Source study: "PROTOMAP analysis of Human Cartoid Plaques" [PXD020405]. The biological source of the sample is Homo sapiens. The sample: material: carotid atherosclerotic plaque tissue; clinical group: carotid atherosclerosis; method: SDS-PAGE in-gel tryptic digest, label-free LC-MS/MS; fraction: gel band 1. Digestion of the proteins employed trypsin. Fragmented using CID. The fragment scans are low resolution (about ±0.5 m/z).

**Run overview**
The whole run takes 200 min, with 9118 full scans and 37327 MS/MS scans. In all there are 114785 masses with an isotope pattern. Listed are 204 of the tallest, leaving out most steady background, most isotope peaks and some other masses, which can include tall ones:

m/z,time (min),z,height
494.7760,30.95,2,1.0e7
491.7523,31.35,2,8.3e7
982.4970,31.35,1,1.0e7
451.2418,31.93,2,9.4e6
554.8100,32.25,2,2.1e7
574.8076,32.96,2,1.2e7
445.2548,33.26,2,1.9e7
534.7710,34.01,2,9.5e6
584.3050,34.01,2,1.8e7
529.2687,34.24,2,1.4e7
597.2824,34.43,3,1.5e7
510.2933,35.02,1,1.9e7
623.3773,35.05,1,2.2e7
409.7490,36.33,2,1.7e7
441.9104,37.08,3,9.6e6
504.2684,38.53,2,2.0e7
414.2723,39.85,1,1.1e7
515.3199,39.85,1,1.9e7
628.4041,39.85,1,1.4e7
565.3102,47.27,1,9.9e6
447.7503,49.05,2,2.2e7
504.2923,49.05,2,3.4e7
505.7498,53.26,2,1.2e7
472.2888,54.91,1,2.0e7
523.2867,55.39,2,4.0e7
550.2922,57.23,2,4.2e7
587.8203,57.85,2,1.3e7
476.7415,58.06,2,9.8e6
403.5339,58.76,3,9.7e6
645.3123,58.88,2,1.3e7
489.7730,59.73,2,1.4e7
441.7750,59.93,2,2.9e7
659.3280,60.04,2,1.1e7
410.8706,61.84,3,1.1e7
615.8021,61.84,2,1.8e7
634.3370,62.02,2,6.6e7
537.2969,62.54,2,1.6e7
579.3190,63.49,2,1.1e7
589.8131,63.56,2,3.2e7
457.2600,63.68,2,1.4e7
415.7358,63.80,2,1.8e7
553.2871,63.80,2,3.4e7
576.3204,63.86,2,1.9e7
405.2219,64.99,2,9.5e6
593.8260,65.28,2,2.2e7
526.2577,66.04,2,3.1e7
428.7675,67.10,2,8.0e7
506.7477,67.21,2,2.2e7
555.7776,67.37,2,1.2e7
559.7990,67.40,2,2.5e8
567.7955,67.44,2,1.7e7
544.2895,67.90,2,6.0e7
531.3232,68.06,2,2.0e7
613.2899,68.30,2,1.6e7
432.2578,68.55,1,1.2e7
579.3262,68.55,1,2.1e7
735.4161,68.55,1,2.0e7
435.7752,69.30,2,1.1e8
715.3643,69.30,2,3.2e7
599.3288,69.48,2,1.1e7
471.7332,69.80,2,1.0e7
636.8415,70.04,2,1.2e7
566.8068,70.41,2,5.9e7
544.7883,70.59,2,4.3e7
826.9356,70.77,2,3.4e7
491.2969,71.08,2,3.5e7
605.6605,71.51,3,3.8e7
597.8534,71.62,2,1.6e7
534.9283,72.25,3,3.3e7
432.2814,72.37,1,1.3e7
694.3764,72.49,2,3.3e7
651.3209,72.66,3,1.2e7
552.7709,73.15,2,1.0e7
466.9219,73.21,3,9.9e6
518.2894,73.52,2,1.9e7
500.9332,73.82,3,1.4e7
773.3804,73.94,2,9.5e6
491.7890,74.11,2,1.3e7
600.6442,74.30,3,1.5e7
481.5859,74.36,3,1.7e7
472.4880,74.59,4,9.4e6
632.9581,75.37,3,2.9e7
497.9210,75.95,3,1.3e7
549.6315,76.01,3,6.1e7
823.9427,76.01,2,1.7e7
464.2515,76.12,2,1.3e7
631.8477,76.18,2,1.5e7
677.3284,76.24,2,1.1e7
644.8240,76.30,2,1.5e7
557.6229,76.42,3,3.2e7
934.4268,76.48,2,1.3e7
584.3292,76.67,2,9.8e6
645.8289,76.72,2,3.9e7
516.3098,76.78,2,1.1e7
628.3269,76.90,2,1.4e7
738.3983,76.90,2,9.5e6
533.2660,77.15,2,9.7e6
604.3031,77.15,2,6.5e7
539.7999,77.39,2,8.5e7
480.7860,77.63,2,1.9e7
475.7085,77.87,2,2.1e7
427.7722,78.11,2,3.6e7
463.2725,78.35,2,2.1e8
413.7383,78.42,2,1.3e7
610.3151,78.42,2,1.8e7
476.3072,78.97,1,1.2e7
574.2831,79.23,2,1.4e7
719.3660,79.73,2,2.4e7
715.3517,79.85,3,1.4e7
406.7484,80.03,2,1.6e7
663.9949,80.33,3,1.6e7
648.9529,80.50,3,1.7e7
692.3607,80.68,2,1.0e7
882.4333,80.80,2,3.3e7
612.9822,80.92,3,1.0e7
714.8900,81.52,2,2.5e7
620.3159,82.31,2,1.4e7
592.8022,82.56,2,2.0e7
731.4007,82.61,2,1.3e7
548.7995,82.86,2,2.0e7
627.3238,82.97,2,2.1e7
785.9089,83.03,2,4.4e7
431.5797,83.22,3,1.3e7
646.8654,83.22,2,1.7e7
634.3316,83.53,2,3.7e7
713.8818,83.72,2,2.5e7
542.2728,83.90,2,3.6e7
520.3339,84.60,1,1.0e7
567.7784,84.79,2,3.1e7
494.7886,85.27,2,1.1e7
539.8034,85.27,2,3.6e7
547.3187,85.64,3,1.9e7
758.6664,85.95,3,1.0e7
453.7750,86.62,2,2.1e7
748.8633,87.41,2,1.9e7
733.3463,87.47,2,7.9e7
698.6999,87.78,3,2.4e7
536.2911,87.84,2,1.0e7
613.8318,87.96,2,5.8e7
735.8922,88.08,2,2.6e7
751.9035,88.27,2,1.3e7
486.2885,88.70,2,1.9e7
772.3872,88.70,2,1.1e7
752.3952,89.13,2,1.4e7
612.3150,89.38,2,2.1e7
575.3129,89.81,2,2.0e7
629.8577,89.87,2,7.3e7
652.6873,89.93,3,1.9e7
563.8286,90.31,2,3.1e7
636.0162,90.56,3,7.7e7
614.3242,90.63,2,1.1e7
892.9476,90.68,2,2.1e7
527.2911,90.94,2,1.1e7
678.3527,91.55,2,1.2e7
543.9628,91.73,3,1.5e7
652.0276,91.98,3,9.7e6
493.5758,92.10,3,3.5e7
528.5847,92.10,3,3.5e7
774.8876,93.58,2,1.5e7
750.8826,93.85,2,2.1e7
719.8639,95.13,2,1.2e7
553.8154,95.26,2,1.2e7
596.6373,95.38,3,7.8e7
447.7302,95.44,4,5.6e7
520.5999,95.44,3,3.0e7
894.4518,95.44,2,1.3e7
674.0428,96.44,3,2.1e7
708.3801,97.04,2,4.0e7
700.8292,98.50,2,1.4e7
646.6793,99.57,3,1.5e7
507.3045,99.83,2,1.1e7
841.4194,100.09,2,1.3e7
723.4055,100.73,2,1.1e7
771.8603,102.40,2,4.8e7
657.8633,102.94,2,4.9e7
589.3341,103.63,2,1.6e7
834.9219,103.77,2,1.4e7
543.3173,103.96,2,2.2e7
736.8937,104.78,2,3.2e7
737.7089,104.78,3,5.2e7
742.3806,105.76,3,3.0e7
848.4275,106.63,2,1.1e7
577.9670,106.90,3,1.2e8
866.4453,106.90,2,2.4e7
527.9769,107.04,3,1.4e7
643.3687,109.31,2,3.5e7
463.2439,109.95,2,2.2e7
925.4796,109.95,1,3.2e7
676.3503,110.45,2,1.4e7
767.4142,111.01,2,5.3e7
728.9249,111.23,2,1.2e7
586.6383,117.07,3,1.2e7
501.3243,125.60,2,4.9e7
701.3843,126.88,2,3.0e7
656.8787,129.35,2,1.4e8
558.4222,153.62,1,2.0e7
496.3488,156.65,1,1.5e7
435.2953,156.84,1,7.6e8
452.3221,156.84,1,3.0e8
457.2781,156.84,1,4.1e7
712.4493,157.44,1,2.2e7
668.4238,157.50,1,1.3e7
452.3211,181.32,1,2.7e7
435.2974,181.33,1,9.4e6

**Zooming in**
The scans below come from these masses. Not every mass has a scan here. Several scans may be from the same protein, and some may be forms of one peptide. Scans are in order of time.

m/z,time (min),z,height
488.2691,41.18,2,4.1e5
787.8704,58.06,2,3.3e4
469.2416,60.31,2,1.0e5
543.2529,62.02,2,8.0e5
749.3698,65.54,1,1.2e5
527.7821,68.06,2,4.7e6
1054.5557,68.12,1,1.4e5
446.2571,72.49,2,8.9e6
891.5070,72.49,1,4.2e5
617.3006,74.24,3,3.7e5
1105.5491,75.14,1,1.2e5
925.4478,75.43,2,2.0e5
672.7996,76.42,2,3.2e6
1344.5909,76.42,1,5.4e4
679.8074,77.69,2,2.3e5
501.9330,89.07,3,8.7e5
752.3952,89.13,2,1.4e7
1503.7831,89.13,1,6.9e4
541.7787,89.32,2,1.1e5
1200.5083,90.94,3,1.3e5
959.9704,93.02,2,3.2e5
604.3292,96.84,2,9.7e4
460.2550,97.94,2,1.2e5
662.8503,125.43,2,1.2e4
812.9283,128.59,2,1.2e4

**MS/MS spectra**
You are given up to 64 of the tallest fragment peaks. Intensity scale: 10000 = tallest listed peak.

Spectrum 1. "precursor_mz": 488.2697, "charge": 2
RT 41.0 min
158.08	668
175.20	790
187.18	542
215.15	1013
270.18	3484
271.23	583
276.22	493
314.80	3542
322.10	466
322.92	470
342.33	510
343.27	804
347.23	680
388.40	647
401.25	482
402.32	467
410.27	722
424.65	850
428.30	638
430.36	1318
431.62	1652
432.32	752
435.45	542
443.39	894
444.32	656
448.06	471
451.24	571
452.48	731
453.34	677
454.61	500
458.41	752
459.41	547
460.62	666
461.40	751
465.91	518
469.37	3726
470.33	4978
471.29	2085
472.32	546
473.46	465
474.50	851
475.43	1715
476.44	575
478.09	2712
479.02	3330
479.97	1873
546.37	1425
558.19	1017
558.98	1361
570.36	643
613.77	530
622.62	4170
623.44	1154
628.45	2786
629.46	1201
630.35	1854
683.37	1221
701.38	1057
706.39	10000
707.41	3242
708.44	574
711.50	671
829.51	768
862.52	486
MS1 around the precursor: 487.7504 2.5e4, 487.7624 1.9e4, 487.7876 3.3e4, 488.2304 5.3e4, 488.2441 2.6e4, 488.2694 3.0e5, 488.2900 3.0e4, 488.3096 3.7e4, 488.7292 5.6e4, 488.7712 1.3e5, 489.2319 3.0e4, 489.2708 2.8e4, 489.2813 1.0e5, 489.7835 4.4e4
Best candidate: unknown

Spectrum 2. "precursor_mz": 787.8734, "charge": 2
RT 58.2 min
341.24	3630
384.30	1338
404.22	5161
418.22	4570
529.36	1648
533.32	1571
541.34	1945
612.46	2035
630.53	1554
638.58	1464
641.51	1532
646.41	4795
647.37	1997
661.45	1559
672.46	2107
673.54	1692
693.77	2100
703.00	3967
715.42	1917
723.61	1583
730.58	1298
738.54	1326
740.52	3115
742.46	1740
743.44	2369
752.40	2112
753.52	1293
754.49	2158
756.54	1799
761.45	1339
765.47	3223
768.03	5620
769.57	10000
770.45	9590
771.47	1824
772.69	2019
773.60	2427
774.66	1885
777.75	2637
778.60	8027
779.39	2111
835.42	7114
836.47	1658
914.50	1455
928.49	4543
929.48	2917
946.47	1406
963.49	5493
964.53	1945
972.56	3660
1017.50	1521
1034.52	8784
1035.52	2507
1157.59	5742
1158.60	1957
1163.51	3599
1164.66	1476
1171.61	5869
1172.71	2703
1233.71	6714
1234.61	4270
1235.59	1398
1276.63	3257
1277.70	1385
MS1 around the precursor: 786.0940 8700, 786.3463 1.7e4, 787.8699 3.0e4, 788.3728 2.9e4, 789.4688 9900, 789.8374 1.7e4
Best candidate: VAQLEAQC(+71.04)QEPC(+57.02)K
Confidence: 0.90
Protein: Fibrinogen gamma chain (FGG, P02679)
Assigned peaks: 384.30 a4, 404.22 y3, 418.22 y6²⁺, 533.32 y4, 541.34 b5, 612.46 b6, 661.45 y5, 703.00 y11²⁺, 738.54 y12²⁺, 740.52 b7, 778.60 parent-H2O²⁺, 835.42 y6, 836.47 y6 13C, 914.50 b8, 946.47 y7-NH3, 963.49 y7, 964.53 y7 13C, 1017.50 y8-NH3, 1034.52 y8, 1035.52 y8 13C, 1163.51 y9, 1164.66 y9 13C, 1171.61 b10, 1172.71 b10 13C, 1276.63 y10, 1277.70 y10 13C

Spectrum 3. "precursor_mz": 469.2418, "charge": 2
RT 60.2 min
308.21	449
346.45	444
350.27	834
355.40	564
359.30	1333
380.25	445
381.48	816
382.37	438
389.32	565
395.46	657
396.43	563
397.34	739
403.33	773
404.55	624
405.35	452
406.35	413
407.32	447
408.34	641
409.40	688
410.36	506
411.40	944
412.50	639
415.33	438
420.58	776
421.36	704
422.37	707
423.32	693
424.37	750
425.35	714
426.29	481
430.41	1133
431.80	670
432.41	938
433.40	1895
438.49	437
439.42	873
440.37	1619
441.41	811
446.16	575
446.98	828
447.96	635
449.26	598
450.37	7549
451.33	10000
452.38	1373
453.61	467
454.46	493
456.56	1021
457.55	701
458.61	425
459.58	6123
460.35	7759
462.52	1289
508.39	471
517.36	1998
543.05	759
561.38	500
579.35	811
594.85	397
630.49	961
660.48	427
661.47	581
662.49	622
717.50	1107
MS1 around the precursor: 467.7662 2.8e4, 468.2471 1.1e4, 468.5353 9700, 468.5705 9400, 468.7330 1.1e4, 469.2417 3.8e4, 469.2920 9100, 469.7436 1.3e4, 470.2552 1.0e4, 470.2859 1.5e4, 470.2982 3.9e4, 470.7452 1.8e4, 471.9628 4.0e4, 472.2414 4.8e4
Best candidate: GYSLSAPSR
Confidence: 0.99
Protein: Sushi, nidogen and EGF-like domain-containing protein 1 (SNED1, Q8TER0)
Assigned peaks: 308.21 b3, 359.30 y3, 403.33 b4-H2O, 430.41 y4, 460.35 parent-H2O²⁺, 508.39 b5, 517.36 y5, 561.38 b6-H2O, 579.35 b6, 630.49 y6, 717.50 y7

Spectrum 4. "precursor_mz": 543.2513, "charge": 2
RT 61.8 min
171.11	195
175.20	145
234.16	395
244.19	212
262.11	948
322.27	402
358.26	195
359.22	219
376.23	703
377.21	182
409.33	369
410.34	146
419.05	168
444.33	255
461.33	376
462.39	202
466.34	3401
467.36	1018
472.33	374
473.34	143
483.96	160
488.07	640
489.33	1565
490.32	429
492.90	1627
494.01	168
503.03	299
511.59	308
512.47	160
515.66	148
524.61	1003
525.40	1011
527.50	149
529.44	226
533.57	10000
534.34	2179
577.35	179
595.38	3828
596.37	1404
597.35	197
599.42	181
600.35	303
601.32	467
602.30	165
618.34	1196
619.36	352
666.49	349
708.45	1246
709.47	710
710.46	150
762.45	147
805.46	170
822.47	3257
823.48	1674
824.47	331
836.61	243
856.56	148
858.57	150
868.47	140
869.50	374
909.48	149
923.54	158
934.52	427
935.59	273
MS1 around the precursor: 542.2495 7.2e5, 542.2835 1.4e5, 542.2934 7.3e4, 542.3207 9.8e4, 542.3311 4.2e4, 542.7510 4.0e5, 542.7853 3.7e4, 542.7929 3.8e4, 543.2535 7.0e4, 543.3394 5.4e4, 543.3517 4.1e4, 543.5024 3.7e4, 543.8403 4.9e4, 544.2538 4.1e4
Best candidate: DFGFELDSR
Confidence: 0.99
Protein: Isoform 2 of Protein phosphatase 1D (PPM1D, O15297-2)
Assigned peaks: 244.19 y2-H2O, 262.11 y2, 359.22 y3-H2O, 472.33 y4-H2O, 596.37 b5, 597.35 b5 13C, 601.32 y5-H2O, 602.30 y5-H2O 13C, 823.48 y7, 824.47 b7

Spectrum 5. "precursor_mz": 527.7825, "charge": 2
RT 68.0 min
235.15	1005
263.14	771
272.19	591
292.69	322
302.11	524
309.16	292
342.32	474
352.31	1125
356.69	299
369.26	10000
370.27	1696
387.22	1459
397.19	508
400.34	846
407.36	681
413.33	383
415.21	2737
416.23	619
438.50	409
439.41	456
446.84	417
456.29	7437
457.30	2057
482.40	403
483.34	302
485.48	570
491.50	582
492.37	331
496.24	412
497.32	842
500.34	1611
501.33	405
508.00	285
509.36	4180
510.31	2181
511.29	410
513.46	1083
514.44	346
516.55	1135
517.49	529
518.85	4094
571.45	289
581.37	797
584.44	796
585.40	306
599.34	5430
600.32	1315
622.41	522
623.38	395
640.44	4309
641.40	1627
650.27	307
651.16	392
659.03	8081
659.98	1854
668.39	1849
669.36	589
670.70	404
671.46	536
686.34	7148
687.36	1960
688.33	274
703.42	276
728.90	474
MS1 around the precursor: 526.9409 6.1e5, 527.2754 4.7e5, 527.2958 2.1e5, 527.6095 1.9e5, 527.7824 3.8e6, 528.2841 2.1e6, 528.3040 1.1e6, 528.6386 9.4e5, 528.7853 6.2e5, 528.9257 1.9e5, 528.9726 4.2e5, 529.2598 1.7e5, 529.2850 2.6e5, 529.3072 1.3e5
Best candidate: ADDILASPPR
Confidence: 0.99
Protein: Collagen alpha-1(XVIII) chain (COL18A1, P39060)
Assigned peaks: 272.19 y2, 302.11 b3, 352.31 y3-NH3, 369.26 y3, 370.27 y3 13C, 387.22 a4, 397.19 b4-H2O, 415.21 b4, 416.23 b4 13C, 456.29 y4, 457.30 y4 13C, 500.34 a5, 518.85 parent-H2O²⁺, 581.37 b6-H2O, 599.34 b6, 600.32 b6 13C, 622.41 y6-H2O, 640.44 y6, 641.40 y6 13C, 668.39 b7-H2O, 669.36 b7-H2O 13C, 686.34 b7, 687.36 b7 13C

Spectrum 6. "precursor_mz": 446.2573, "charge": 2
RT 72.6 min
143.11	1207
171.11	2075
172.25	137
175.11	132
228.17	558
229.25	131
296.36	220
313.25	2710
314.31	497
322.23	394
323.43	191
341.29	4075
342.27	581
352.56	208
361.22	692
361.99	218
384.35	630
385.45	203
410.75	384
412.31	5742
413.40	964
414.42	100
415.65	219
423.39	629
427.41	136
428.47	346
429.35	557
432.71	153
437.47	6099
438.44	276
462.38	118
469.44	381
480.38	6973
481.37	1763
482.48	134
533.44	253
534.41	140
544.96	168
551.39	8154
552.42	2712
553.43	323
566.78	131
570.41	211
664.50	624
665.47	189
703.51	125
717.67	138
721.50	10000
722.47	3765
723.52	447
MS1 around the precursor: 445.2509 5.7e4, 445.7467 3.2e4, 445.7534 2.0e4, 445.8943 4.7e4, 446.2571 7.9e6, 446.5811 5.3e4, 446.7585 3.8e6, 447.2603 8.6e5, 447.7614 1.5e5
Best candidate: AVGLAGTFR
Confidence: 0.99
Protein: Collagen alpha-1(XVIII) chain (COL18A1, P39060)
Assigned peaks: 143.11 a2, 171.11 b2, 228.17 b3, 313.25 a4, 322.23 y2, 341.29 b4, 384.35 a5, 412.31 b5, 413.40 b5 13C, 423.39 y3, 437.47 parent-H2O²⁺, 469.44 b6, 480.38 y4, 481.37 y4 13C, 533.44 y5-H2O, 551.39 y5, 570.41 b7, 664.50 y6, 665.47 y6 13C, 721.50 y7, 722.47 y7 13C

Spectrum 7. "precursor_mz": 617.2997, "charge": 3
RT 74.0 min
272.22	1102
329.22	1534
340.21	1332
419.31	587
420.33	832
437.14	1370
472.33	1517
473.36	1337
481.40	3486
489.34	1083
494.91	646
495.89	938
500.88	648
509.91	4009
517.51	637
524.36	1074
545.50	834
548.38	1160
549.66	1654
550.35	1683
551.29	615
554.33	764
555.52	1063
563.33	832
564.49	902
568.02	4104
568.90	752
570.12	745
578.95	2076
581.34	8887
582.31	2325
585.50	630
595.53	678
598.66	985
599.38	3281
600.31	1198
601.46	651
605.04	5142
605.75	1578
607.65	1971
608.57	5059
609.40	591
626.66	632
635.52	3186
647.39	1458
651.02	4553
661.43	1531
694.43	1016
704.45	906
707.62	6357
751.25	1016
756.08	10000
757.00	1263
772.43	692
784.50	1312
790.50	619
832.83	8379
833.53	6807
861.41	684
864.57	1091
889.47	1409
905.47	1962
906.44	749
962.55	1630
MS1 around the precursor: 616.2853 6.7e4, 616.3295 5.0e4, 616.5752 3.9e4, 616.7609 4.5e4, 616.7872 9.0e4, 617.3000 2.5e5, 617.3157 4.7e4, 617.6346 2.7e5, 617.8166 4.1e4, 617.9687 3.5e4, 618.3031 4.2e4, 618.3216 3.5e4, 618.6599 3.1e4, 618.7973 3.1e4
Best candidate: GQPGPP(+15.99)GPQGPP(+15.99)GIGYEGR
Confidence: 0.80
Protein: Collagen alpha-1(XVIII) chain (COL18A1, P39060), if the peptide is right
Assigned peaks: 340.21 b4, 419.31 b5-H2O, 420.33 b5-NH3, 481.40 y9²⁺, 500.88 y10-H2O²⁺, 509.91 y10²⁺, 524.36 y4, 550.35 b6 or b12²⁺, 564.49 y5-NH3, 578.95 b13²⁺, 581.34 y5, 582.31 y5 13C, 607.65 b7, 626.66 b14-H2O²⁺, 635.52 b14²⁺, 651.02 y13²⁺, 694.43 y6, 704.45 b8, 707.62 y14²⁺, 756.08 y15²⁺, 784.50 y16²⁺, 832.83 y17²⁺ or b9, 864.57 y8, 889.47 b10

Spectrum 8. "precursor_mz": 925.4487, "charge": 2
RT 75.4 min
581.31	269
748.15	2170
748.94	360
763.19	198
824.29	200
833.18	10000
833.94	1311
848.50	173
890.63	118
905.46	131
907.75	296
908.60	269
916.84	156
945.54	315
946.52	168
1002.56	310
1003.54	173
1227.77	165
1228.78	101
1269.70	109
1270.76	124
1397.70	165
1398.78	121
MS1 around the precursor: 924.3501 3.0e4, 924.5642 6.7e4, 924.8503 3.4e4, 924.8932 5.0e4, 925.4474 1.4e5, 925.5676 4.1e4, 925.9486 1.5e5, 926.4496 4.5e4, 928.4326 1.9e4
Best candidate: GQP(+15.99)GPP(+15.99)GPQGPPGIGYEGR
Confidence: 0.35
Protein: Collagen alpha-1(XVIII) chain (COL18A1, P39060), if the peptide is right
Assigned peaks: 581.31 y5, 748.15 y15²⁺, 833.18 y17²⁺, 905.46 b10, 945.54 y9, 946.52 y9 13C, 1269.70 b14

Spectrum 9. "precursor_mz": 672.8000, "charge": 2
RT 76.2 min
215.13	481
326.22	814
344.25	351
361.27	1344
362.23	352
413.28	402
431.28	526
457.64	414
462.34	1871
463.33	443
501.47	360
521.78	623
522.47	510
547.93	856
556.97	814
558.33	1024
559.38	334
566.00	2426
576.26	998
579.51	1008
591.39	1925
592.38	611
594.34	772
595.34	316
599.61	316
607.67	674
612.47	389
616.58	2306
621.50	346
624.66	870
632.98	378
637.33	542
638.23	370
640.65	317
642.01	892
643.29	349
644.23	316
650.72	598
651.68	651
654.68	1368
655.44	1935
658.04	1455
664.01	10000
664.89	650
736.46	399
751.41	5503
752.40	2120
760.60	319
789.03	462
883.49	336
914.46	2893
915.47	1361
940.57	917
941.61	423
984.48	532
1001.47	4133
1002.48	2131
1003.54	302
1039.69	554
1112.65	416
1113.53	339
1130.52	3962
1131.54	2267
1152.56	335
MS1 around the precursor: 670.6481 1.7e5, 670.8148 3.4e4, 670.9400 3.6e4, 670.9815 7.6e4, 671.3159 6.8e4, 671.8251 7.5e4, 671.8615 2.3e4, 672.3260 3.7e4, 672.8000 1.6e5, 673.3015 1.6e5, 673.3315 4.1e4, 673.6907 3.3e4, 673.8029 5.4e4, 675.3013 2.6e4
Best candidate: LTESYC(+57.02)ETWR
Confidence: 0.99
Protein: Collagen alpha-1(XVIII) chain (COL18A1, P39060)
Assigned peaks: 215.13 b2, 326.22 b3-H2O, 361.27 y2, 362.23 y2 13C, 413.28 b4-H2O, 431.28 b4, 462.34 y3, 463.33 y3 13C, 501.47 y7²⁺, 556.97 y8-H2O²⁺, 566.00 y8²⁺, 576.26 b5-H2O, 591.39 y4, 592.38 y4 13C, 594.34 b5, 595.34 b5 13C, 616.58 y9²⁺, 664.01 parent-H2O²⁺, 736.46 b6-H2O, 751.41 y5, 752.40 y5 13C, 883.49 b7, 914.46 y6, 915.47 y6 13C, 1001.47 y7, 1002.48 y7 13C, 1130.52 y8, 1131.54 y8 13C, 1152.56 b9-H2O

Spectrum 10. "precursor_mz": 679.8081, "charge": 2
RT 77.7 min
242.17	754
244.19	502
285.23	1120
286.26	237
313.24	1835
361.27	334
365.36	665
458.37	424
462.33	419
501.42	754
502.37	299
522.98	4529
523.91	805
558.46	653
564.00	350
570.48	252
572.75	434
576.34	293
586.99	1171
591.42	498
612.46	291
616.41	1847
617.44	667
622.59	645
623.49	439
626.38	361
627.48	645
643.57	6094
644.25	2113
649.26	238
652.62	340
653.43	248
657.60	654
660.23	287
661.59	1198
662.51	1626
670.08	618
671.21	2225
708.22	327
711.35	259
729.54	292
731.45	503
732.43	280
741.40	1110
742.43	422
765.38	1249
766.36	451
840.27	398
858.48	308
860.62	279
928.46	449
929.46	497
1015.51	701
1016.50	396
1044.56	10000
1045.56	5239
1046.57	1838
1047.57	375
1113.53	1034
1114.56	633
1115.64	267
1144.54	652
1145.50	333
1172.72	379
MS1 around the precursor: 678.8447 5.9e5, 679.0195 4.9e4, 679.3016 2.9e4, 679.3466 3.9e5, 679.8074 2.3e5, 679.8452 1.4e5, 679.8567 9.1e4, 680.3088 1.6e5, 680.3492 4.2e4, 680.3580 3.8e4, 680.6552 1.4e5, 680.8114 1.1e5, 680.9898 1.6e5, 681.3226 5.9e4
Best candidate: LTESYC(+71.04)ETWR
Confidence: 0.35
Protein: Collagen alpha-1(XVIII) chain (COL18A1, P39060), if the peptide is right
Assigned peaks: 361.27 y2, 462.33 y3, 576.34 b5-H2O, 591.42 y4, 765.38 y5, 766.36 y5 13C, 928.46 y6, 1015.51 y7, 1016.50 y7 13C, 1144.54 y8, 1145.50 y8 13C

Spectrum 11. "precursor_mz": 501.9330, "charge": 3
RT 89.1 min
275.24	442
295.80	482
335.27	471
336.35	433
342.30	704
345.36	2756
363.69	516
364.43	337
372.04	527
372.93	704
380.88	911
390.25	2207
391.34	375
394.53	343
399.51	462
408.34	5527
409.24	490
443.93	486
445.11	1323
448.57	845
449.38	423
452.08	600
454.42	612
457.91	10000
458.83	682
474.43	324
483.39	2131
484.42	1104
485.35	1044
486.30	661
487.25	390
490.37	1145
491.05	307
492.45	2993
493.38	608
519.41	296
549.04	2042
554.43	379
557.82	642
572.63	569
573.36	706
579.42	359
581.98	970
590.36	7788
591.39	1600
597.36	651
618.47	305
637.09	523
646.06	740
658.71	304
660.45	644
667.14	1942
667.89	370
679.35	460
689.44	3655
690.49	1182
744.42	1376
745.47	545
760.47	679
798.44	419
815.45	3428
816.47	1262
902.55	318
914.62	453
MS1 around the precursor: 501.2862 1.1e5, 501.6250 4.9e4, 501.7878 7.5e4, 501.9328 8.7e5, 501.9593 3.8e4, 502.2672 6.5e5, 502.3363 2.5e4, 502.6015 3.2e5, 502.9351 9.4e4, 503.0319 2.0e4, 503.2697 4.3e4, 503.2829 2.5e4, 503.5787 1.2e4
Best candidate: ELM(+15.99)ILKEQNNQK
Confidence: 0.85
Protein: Liprin-alpha-1 (PPFIA1, Q13136)
Assigned peaks: 275.24 y2, 380.88 y6²⁺, 390.25 b3, 391.34 b3 13C, 445.11 y7²⁺, 492.45 b8-H2O²⁺ or y8-H2O²⁺, 557.82 y9²⁺, 744.42 b6, 745.47 b6 13C, 760.47 y6

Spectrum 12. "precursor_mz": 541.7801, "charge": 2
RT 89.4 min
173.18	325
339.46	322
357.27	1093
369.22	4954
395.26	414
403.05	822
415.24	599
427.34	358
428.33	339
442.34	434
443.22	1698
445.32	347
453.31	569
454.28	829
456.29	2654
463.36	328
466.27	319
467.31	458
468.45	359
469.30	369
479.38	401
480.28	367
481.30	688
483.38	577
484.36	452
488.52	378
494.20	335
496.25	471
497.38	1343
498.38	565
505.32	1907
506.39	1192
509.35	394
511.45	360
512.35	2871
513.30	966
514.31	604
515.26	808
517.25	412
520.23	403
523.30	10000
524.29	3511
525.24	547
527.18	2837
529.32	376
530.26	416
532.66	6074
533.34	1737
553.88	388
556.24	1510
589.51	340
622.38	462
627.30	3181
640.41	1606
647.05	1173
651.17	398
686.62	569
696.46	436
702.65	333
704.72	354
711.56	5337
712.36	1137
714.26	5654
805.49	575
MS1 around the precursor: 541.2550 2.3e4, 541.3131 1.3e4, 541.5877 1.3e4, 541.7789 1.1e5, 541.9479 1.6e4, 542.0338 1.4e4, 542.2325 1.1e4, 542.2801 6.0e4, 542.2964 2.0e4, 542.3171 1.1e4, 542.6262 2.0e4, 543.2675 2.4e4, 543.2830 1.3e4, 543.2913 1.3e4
Best candidate: (+27.99)-ADDILASPPR
Confidence: 0.35
Protein: Collagen alpha-1(XVIII) chain (COL18A1, P39060), if the peptide is right
Assigned peaks: 369.22 y3, 415.24 a4, 443.22 b4, 456.29 y4, 509.35 y5-H2O, 527.18 y5, 532.66 parent-H2O²⁺, 556.24 b5, 622.38 y6-H2O, 627.30 b6, 640.41 y6, 714.26 b7

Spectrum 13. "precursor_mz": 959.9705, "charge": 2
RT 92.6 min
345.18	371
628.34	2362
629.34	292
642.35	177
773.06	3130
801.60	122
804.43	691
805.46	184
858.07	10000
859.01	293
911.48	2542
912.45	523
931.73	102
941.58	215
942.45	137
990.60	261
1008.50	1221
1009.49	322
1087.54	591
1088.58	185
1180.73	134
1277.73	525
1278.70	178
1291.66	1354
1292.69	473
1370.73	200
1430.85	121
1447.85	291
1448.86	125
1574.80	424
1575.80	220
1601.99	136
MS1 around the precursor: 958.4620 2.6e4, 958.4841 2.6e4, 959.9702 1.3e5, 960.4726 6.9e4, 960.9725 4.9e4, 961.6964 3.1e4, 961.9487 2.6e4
Best candidate: GFP(+15.99)GPP(+15.99)GPP(+15.99)GVP(+15.99)GLPGEP(+15.99)GR
Confidence: 0.70
Protein: Collagen alpha-1(XVIII) chain (COL18A1, P39060), if the peptide is right
Assigned peaks: 345.18 y3, 628.34 y6, 629.34 y6 13C, 642.35 b7, 773.06 y16²⁺, 858.07 y18²⁺, 911.48 y9, 912.45 y9 13C, 990.60 b11-H2O, 1008.50 b11, 1009.49 b11 13C, 1277.73 y13, 1278.70 y13 13C, 1291.66 b14, 1292.69 b14 13C, 1370.73 b15-H2O, 1447.85 y15, 1448.86 y15 13C, 1574.80 b17, 1575.80 b17 13C

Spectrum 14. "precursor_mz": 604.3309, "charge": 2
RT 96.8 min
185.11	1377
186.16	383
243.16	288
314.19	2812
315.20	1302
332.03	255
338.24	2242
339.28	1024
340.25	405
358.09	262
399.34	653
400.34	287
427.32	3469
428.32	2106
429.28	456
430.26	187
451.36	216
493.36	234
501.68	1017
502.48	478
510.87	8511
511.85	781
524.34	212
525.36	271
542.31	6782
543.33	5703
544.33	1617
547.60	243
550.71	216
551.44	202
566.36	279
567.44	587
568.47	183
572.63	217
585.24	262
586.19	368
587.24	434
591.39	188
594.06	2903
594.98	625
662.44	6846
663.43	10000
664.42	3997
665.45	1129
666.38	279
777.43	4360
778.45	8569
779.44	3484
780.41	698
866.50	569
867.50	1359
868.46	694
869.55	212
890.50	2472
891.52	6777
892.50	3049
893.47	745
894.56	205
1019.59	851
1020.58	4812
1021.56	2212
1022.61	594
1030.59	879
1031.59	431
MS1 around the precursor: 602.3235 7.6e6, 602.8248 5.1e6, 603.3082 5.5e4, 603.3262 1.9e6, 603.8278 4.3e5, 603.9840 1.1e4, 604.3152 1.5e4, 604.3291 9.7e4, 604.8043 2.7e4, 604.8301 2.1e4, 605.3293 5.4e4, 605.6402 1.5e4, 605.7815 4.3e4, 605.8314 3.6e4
Best candidate: GKELN(+0.98)C(+57.02)KSIR selected as M+2
Confidence: 0.50
Other possibilities: GKELNC(+57.02)KSIR selected as M+3, probability 0.40
Protein: Dynein axonemal heavy chain 10 (DNAH10, Q8IVF4)
Assigned peaks, assuming the first: 186.16 b2, 315.20 b3, 428.32 b4, 429.28 b4 13C, 510.87 y8²⁺, 525.36 b5-H2O, 663.43 y5, 664.42 y5 13C, 778.45 y6, 779.44 y6 13C, 890.50 a8, 891.52 y7, 892.50 y7 13C, 1020.58 y8, 1021.56 y8 13C, 1031.59 b9

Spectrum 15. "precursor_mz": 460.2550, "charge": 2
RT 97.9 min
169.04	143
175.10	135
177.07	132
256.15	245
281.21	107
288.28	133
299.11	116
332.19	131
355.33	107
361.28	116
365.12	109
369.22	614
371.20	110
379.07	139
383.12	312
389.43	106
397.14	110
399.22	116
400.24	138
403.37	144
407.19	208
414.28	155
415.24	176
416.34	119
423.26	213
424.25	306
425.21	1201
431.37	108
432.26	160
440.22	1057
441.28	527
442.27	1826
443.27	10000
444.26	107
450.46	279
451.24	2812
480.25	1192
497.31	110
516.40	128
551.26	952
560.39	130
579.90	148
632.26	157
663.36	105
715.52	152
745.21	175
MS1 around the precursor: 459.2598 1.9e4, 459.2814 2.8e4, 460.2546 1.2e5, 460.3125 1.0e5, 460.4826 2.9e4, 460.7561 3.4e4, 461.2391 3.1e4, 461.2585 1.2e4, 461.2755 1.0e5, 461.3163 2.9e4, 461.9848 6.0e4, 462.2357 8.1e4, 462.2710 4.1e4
Against scan 6, this peptide measures about 28.00 Da heavier. Shared peaks include scan 6's y3, y4 and y5. Moved by the same mass: that scan's b3 to 256.15, b4 to 369.22, b5 to 440.22.
Best candidate: (+27.99)-AVGLAGTFR
Confidence: 0.90
Protein: Collagen alpha-1(XVIII) chain (COL18A1, P39060)
Assigned peaks: 256.15 b3, 369.22 b4, 423.26 y3, 440.22 b5, 451.24 parent-H2O²⁺, 480.25 y4, 551.26 y5

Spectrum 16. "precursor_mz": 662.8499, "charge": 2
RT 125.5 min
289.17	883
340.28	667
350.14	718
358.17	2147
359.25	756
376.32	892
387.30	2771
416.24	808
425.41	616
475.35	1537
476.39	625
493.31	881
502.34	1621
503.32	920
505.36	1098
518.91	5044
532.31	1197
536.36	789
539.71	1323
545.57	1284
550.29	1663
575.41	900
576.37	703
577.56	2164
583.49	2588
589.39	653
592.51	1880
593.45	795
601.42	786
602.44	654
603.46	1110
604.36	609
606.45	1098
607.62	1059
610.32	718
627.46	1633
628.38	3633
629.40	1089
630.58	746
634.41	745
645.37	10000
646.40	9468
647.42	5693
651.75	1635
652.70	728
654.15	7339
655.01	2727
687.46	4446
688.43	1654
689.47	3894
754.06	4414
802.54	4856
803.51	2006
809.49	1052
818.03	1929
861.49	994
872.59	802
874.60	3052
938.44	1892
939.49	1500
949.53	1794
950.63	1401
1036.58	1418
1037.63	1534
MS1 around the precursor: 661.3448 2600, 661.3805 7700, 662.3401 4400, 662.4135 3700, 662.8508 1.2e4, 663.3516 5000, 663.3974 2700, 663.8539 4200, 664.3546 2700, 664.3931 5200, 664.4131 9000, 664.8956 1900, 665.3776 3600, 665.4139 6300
Best candidate: (+27.99)-IFSFDGKDVLR
Confidence: 0.80
Protein: Collagen alpha-1(XVIII) chain (COL18A1, P39060), if the peptide is right
Assigned peaks: 289.17 b2, 358.17 b3-H2O, 359.25 b3-H2O 13C, 376.32 b3, 387.30 y3, 475.35 y8²⁺, 502.34 y4, 505.36 b4-H2O, 518.91 y9²⁺, 592.51 y10²⁺, 610.32 a5, 654.15 parent-H2O²⁺, 687.46 y6, 688.43 y6 13C, 802.54 y7, 803.51 y7 13C, 938.44 b8, 949.53 y8, 1036.58 y9, 1037.63 b9

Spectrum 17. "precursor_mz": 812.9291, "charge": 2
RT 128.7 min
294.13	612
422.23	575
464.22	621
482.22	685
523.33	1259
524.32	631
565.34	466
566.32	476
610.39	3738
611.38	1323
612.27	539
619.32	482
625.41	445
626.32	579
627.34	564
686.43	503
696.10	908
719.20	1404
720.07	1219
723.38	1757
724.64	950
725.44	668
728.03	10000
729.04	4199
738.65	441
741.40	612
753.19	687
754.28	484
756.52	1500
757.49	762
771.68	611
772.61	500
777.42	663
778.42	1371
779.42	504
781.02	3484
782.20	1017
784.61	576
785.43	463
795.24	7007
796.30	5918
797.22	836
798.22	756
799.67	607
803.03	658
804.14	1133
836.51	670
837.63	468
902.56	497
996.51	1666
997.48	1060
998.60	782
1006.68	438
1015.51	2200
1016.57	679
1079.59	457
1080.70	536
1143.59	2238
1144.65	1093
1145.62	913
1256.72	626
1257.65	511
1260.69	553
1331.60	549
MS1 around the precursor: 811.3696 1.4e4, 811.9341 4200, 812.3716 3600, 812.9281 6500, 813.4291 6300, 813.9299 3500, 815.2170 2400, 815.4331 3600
Best candidate: LGPTLM(+15.99)C(+57.02)LLSTQFK
Confidence: 0.99
Protein: Peroxidasin homolog (PXDN, Q92626)
Assigned peaks: 294.13 y2, 422.23 y3, 464.22 b5-H2O, 482.22 b5, 523.33 y4, 610.39 y5, 723.38 y6, 728.03 y12²⁺, 756.52 y13²⁺, 804.14 parent-H2O²⁺, 836.51 y7, 902.56 b8, 996.51 y8, 997.48 y8 13C, 1015.51 b9, 1016.57 b9 13C, 1143.59 y9, 1144.65 y9 13C, 1256.72 y10, 1257.65 y10 13C, 1331.60 b12

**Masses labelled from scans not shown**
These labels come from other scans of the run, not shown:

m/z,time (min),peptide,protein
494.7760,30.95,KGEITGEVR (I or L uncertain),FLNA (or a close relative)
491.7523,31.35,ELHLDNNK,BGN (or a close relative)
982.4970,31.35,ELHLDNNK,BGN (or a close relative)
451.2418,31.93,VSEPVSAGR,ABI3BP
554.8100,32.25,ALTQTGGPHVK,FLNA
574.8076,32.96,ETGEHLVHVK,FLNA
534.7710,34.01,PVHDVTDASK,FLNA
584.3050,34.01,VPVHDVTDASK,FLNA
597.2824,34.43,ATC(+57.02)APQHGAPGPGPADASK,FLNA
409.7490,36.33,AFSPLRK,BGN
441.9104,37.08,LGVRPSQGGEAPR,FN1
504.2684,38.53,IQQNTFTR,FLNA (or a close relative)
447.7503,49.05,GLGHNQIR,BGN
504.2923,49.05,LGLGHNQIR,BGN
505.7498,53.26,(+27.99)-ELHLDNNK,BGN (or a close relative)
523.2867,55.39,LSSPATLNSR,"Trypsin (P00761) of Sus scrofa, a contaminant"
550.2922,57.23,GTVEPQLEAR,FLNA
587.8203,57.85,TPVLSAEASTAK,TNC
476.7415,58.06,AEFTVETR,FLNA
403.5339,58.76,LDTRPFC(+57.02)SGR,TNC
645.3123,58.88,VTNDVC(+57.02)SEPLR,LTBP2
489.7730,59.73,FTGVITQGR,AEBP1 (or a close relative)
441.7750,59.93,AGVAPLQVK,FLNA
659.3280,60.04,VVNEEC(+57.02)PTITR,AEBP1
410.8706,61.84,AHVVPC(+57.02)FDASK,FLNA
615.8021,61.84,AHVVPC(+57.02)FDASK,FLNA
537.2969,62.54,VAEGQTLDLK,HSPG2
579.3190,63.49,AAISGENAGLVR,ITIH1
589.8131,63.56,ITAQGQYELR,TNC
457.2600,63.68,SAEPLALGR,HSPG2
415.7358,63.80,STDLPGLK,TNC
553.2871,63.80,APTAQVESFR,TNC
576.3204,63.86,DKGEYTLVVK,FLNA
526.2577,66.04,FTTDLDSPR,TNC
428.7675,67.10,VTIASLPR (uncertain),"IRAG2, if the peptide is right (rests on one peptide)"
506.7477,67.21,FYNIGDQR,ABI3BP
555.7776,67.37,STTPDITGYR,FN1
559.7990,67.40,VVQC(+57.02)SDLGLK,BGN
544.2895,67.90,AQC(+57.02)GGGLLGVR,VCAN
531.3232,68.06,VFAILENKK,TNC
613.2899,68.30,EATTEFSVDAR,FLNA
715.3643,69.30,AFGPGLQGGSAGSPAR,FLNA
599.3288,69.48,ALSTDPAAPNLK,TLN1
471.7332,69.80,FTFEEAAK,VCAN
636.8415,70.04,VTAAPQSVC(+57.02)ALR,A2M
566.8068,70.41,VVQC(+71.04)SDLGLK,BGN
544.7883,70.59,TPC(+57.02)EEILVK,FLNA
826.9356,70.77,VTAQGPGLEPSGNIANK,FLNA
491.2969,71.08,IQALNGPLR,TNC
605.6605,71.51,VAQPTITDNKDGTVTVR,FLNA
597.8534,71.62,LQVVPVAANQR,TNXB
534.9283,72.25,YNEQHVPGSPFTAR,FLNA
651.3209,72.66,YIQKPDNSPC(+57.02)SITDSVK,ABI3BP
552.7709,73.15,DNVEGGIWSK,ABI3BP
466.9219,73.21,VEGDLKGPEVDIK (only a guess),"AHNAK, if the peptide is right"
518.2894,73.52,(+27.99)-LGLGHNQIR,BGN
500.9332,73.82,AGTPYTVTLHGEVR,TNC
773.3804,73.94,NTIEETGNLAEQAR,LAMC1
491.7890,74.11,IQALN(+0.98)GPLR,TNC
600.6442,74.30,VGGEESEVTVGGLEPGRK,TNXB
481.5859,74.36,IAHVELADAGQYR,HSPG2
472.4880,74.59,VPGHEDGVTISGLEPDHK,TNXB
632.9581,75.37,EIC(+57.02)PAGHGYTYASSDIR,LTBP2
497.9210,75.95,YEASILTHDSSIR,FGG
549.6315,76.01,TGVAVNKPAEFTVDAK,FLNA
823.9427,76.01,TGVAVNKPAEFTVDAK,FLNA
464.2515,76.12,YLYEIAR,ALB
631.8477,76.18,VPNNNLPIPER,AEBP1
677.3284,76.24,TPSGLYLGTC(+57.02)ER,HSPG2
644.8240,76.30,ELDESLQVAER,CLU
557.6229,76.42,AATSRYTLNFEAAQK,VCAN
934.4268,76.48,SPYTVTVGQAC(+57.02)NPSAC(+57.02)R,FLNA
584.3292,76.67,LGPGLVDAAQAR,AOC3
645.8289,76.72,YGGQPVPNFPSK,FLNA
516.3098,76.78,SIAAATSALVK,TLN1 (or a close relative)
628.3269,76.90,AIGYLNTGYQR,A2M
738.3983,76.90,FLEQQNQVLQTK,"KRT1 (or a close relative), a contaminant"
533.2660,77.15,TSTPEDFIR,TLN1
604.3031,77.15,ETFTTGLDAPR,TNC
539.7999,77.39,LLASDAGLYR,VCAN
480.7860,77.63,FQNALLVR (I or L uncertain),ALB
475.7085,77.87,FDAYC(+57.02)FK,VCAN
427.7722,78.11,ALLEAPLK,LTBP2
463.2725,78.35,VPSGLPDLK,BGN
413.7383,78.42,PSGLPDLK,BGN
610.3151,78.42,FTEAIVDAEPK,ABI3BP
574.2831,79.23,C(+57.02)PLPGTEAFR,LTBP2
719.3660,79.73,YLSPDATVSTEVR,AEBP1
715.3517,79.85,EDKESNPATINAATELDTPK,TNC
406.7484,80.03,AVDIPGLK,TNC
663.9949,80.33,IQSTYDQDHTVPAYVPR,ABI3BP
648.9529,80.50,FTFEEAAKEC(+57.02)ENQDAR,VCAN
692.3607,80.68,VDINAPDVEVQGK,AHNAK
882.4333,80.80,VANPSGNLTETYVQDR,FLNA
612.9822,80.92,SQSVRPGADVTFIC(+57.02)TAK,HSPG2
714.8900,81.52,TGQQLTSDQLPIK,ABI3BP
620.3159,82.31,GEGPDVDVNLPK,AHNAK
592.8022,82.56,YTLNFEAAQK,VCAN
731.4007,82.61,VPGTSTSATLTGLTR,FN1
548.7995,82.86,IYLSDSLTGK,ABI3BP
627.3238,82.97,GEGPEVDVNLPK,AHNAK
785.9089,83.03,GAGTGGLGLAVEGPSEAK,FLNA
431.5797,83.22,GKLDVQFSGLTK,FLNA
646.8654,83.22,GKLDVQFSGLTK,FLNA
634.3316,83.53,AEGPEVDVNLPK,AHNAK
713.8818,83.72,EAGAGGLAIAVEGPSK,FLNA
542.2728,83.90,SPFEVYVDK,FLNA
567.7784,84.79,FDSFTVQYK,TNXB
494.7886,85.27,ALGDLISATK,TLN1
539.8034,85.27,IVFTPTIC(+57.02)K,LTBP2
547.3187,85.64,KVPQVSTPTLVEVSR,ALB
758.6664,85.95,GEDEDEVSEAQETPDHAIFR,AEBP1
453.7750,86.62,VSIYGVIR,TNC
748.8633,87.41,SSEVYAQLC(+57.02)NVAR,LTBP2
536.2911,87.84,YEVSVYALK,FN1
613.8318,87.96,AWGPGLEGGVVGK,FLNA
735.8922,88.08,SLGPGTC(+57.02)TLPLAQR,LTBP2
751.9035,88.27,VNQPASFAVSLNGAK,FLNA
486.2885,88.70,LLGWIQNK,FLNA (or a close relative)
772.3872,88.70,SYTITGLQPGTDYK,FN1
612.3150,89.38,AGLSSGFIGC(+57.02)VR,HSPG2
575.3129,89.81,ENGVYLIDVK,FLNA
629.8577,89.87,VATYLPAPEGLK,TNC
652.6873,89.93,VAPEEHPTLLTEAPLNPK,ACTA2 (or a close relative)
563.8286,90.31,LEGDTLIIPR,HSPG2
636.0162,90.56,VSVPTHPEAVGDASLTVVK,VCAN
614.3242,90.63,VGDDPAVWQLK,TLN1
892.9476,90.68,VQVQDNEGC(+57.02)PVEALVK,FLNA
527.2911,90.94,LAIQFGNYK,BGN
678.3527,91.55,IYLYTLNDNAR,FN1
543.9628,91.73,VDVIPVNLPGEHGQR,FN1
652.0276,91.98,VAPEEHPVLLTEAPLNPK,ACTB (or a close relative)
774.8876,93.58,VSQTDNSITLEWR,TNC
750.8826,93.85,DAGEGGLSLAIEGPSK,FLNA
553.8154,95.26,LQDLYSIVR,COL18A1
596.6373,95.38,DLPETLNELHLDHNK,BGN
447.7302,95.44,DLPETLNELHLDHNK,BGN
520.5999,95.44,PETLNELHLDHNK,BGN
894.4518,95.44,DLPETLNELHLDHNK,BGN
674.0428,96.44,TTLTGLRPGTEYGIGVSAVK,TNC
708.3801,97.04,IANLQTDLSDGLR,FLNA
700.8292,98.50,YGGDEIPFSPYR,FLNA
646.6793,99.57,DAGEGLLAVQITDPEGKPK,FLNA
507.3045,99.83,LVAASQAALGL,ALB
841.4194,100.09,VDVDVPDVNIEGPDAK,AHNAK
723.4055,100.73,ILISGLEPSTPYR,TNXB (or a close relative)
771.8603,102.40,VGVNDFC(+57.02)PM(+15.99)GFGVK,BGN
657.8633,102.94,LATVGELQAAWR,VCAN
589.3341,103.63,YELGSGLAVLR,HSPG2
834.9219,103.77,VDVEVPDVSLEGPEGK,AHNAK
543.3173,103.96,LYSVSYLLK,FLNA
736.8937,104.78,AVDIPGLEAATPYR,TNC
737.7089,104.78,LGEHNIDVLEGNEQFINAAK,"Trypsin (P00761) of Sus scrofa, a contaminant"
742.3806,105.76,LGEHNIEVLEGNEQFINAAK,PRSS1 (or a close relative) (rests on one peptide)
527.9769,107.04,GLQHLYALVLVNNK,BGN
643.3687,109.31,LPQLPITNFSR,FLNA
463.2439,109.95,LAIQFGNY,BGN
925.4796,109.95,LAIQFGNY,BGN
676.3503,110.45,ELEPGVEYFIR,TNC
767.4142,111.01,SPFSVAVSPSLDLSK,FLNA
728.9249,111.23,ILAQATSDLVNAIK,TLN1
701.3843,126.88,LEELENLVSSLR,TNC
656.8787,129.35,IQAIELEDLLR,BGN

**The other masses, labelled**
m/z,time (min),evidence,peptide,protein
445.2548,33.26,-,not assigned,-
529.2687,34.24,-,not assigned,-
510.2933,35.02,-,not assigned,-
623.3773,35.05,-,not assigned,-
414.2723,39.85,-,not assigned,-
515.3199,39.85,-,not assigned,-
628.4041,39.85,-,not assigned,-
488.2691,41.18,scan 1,not assigned,-
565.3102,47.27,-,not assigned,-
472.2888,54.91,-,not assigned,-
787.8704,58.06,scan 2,VAQLEAQC(+71.04)QEPC(+57.02)K,FGG
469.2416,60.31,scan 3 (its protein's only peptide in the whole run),GYSLSAPSR,SNED1 (rests on one peptide)
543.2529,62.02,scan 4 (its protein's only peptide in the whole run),DFGFELDSR,PPM1D (rests on one peptide)
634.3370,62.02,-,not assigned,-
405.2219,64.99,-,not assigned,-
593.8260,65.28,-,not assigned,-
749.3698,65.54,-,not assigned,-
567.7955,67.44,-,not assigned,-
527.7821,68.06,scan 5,ADDILASPPR,COL18A1
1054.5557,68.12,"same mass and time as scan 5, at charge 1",ADDILASPPR,COL18A1
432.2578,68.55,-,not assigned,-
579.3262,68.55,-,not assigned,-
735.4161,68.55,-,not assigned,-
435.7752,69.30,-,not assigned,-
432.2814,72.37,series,"likely an ethoxylated polymer, in a series 44.026 Da apart in neutral mass",-
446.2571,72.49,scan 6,AVGLAGTFR,COL18A1
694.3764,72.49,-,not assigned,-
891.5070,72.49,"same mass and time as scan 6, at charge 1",AVGLAGTFR,COL18A1
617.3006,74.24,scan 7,GQPGPP(+15.99)GPQGPP(+15.99)GIGYEGR (uncertain),"COL18A1, if the peptide is right"
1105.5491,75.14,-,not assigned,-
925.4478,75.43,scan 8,GQP(+15.99)GPP(+15.99)GPQGPPGIGYEGR (only a guess),"COL18A1, if the peptide is right"
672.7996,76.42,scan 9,LTESYC(+57.02)ETWR,COL18A1
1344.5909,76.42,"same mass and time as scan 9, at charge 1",LTESYC(+57.02)ETWR,COL18A1
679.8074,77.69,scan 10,LTESYC(+71.04)ETWR (only a guess),"COL18A1, if the peptide is right"
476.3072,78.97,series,"likely an ethoxylated polymer, in a series 44.026 Da apart in neutral mass",-
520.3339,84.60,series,"likely an ethoxylated polymer, in a series 44.026 Da apart in neutral mass",-
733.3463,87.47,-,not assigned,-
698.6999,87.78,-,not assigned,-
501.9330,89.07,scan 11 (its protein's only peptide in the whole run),ELM(+15.99)ILKEQNNQK,PPFIA1 (rests on one peptide)
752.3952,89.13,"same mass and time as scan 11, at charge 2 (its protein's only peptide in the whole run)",ELM(+15.99)ILKEQNNQK,PPFIA1 (rests on one peptide)
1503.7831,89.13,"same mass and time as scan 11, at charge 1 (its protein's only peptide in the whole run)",ELM(+15.99)ILKEQNNQK,PPFIA1 (rests on one peptide)
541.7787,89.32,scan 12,(+27.99)-ADDILASPPR (only a guess),"COL18A1, if the peptide is right"
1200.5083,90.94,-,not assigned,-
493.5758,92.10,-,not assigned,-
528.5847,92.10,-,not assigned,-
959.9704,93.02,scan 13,GFP(+15.99)GPP(+15.99)GPP(+15.99)GVP(+15.99)GLPGEP(+15.99)GR (uncertain),"COL18A1, if the peptide is right"
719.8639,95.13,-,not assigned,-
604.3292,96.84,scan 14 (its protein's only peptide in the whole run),GKELN(+0.98)C(+57.02)KSIR selected as M+2 (uncertain),DNAH10 (rests on one peptide)
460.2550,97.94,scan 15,(+27.99)-AVGLAGTFR,COL18A1
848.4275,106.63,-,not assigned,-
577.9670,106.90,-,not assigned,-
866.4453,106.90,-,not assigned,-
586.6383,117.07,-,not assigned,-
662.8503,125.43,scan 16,(+27.99)-IFSFDGKDVLR (uncertain),"COL18A1, if the peptide is right"
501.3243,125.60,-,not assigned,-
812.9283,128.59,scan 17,LGPTLM(+15.99)C(+57.02)LLSTQFK,PXDN
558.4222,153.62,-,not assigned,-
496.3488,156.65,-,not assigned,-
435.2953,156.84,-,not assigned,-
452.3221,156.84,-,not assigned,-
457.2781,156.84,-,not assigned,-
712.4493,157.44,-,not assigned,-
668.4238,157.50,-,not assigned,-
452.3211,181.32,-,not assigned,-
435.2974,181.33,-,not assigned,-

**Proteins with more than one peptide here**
- Scans 5, 6, 9 and 15: 3 peptides of Collagen alpha-1(XVIII) chain (COL18A1, P39060). These scans cover residues 1533-1542, 1610-1618 and 1701-1710 of its 1754 residues. Scans 7, 8, 10, 12, 13 and 16 may belong here too.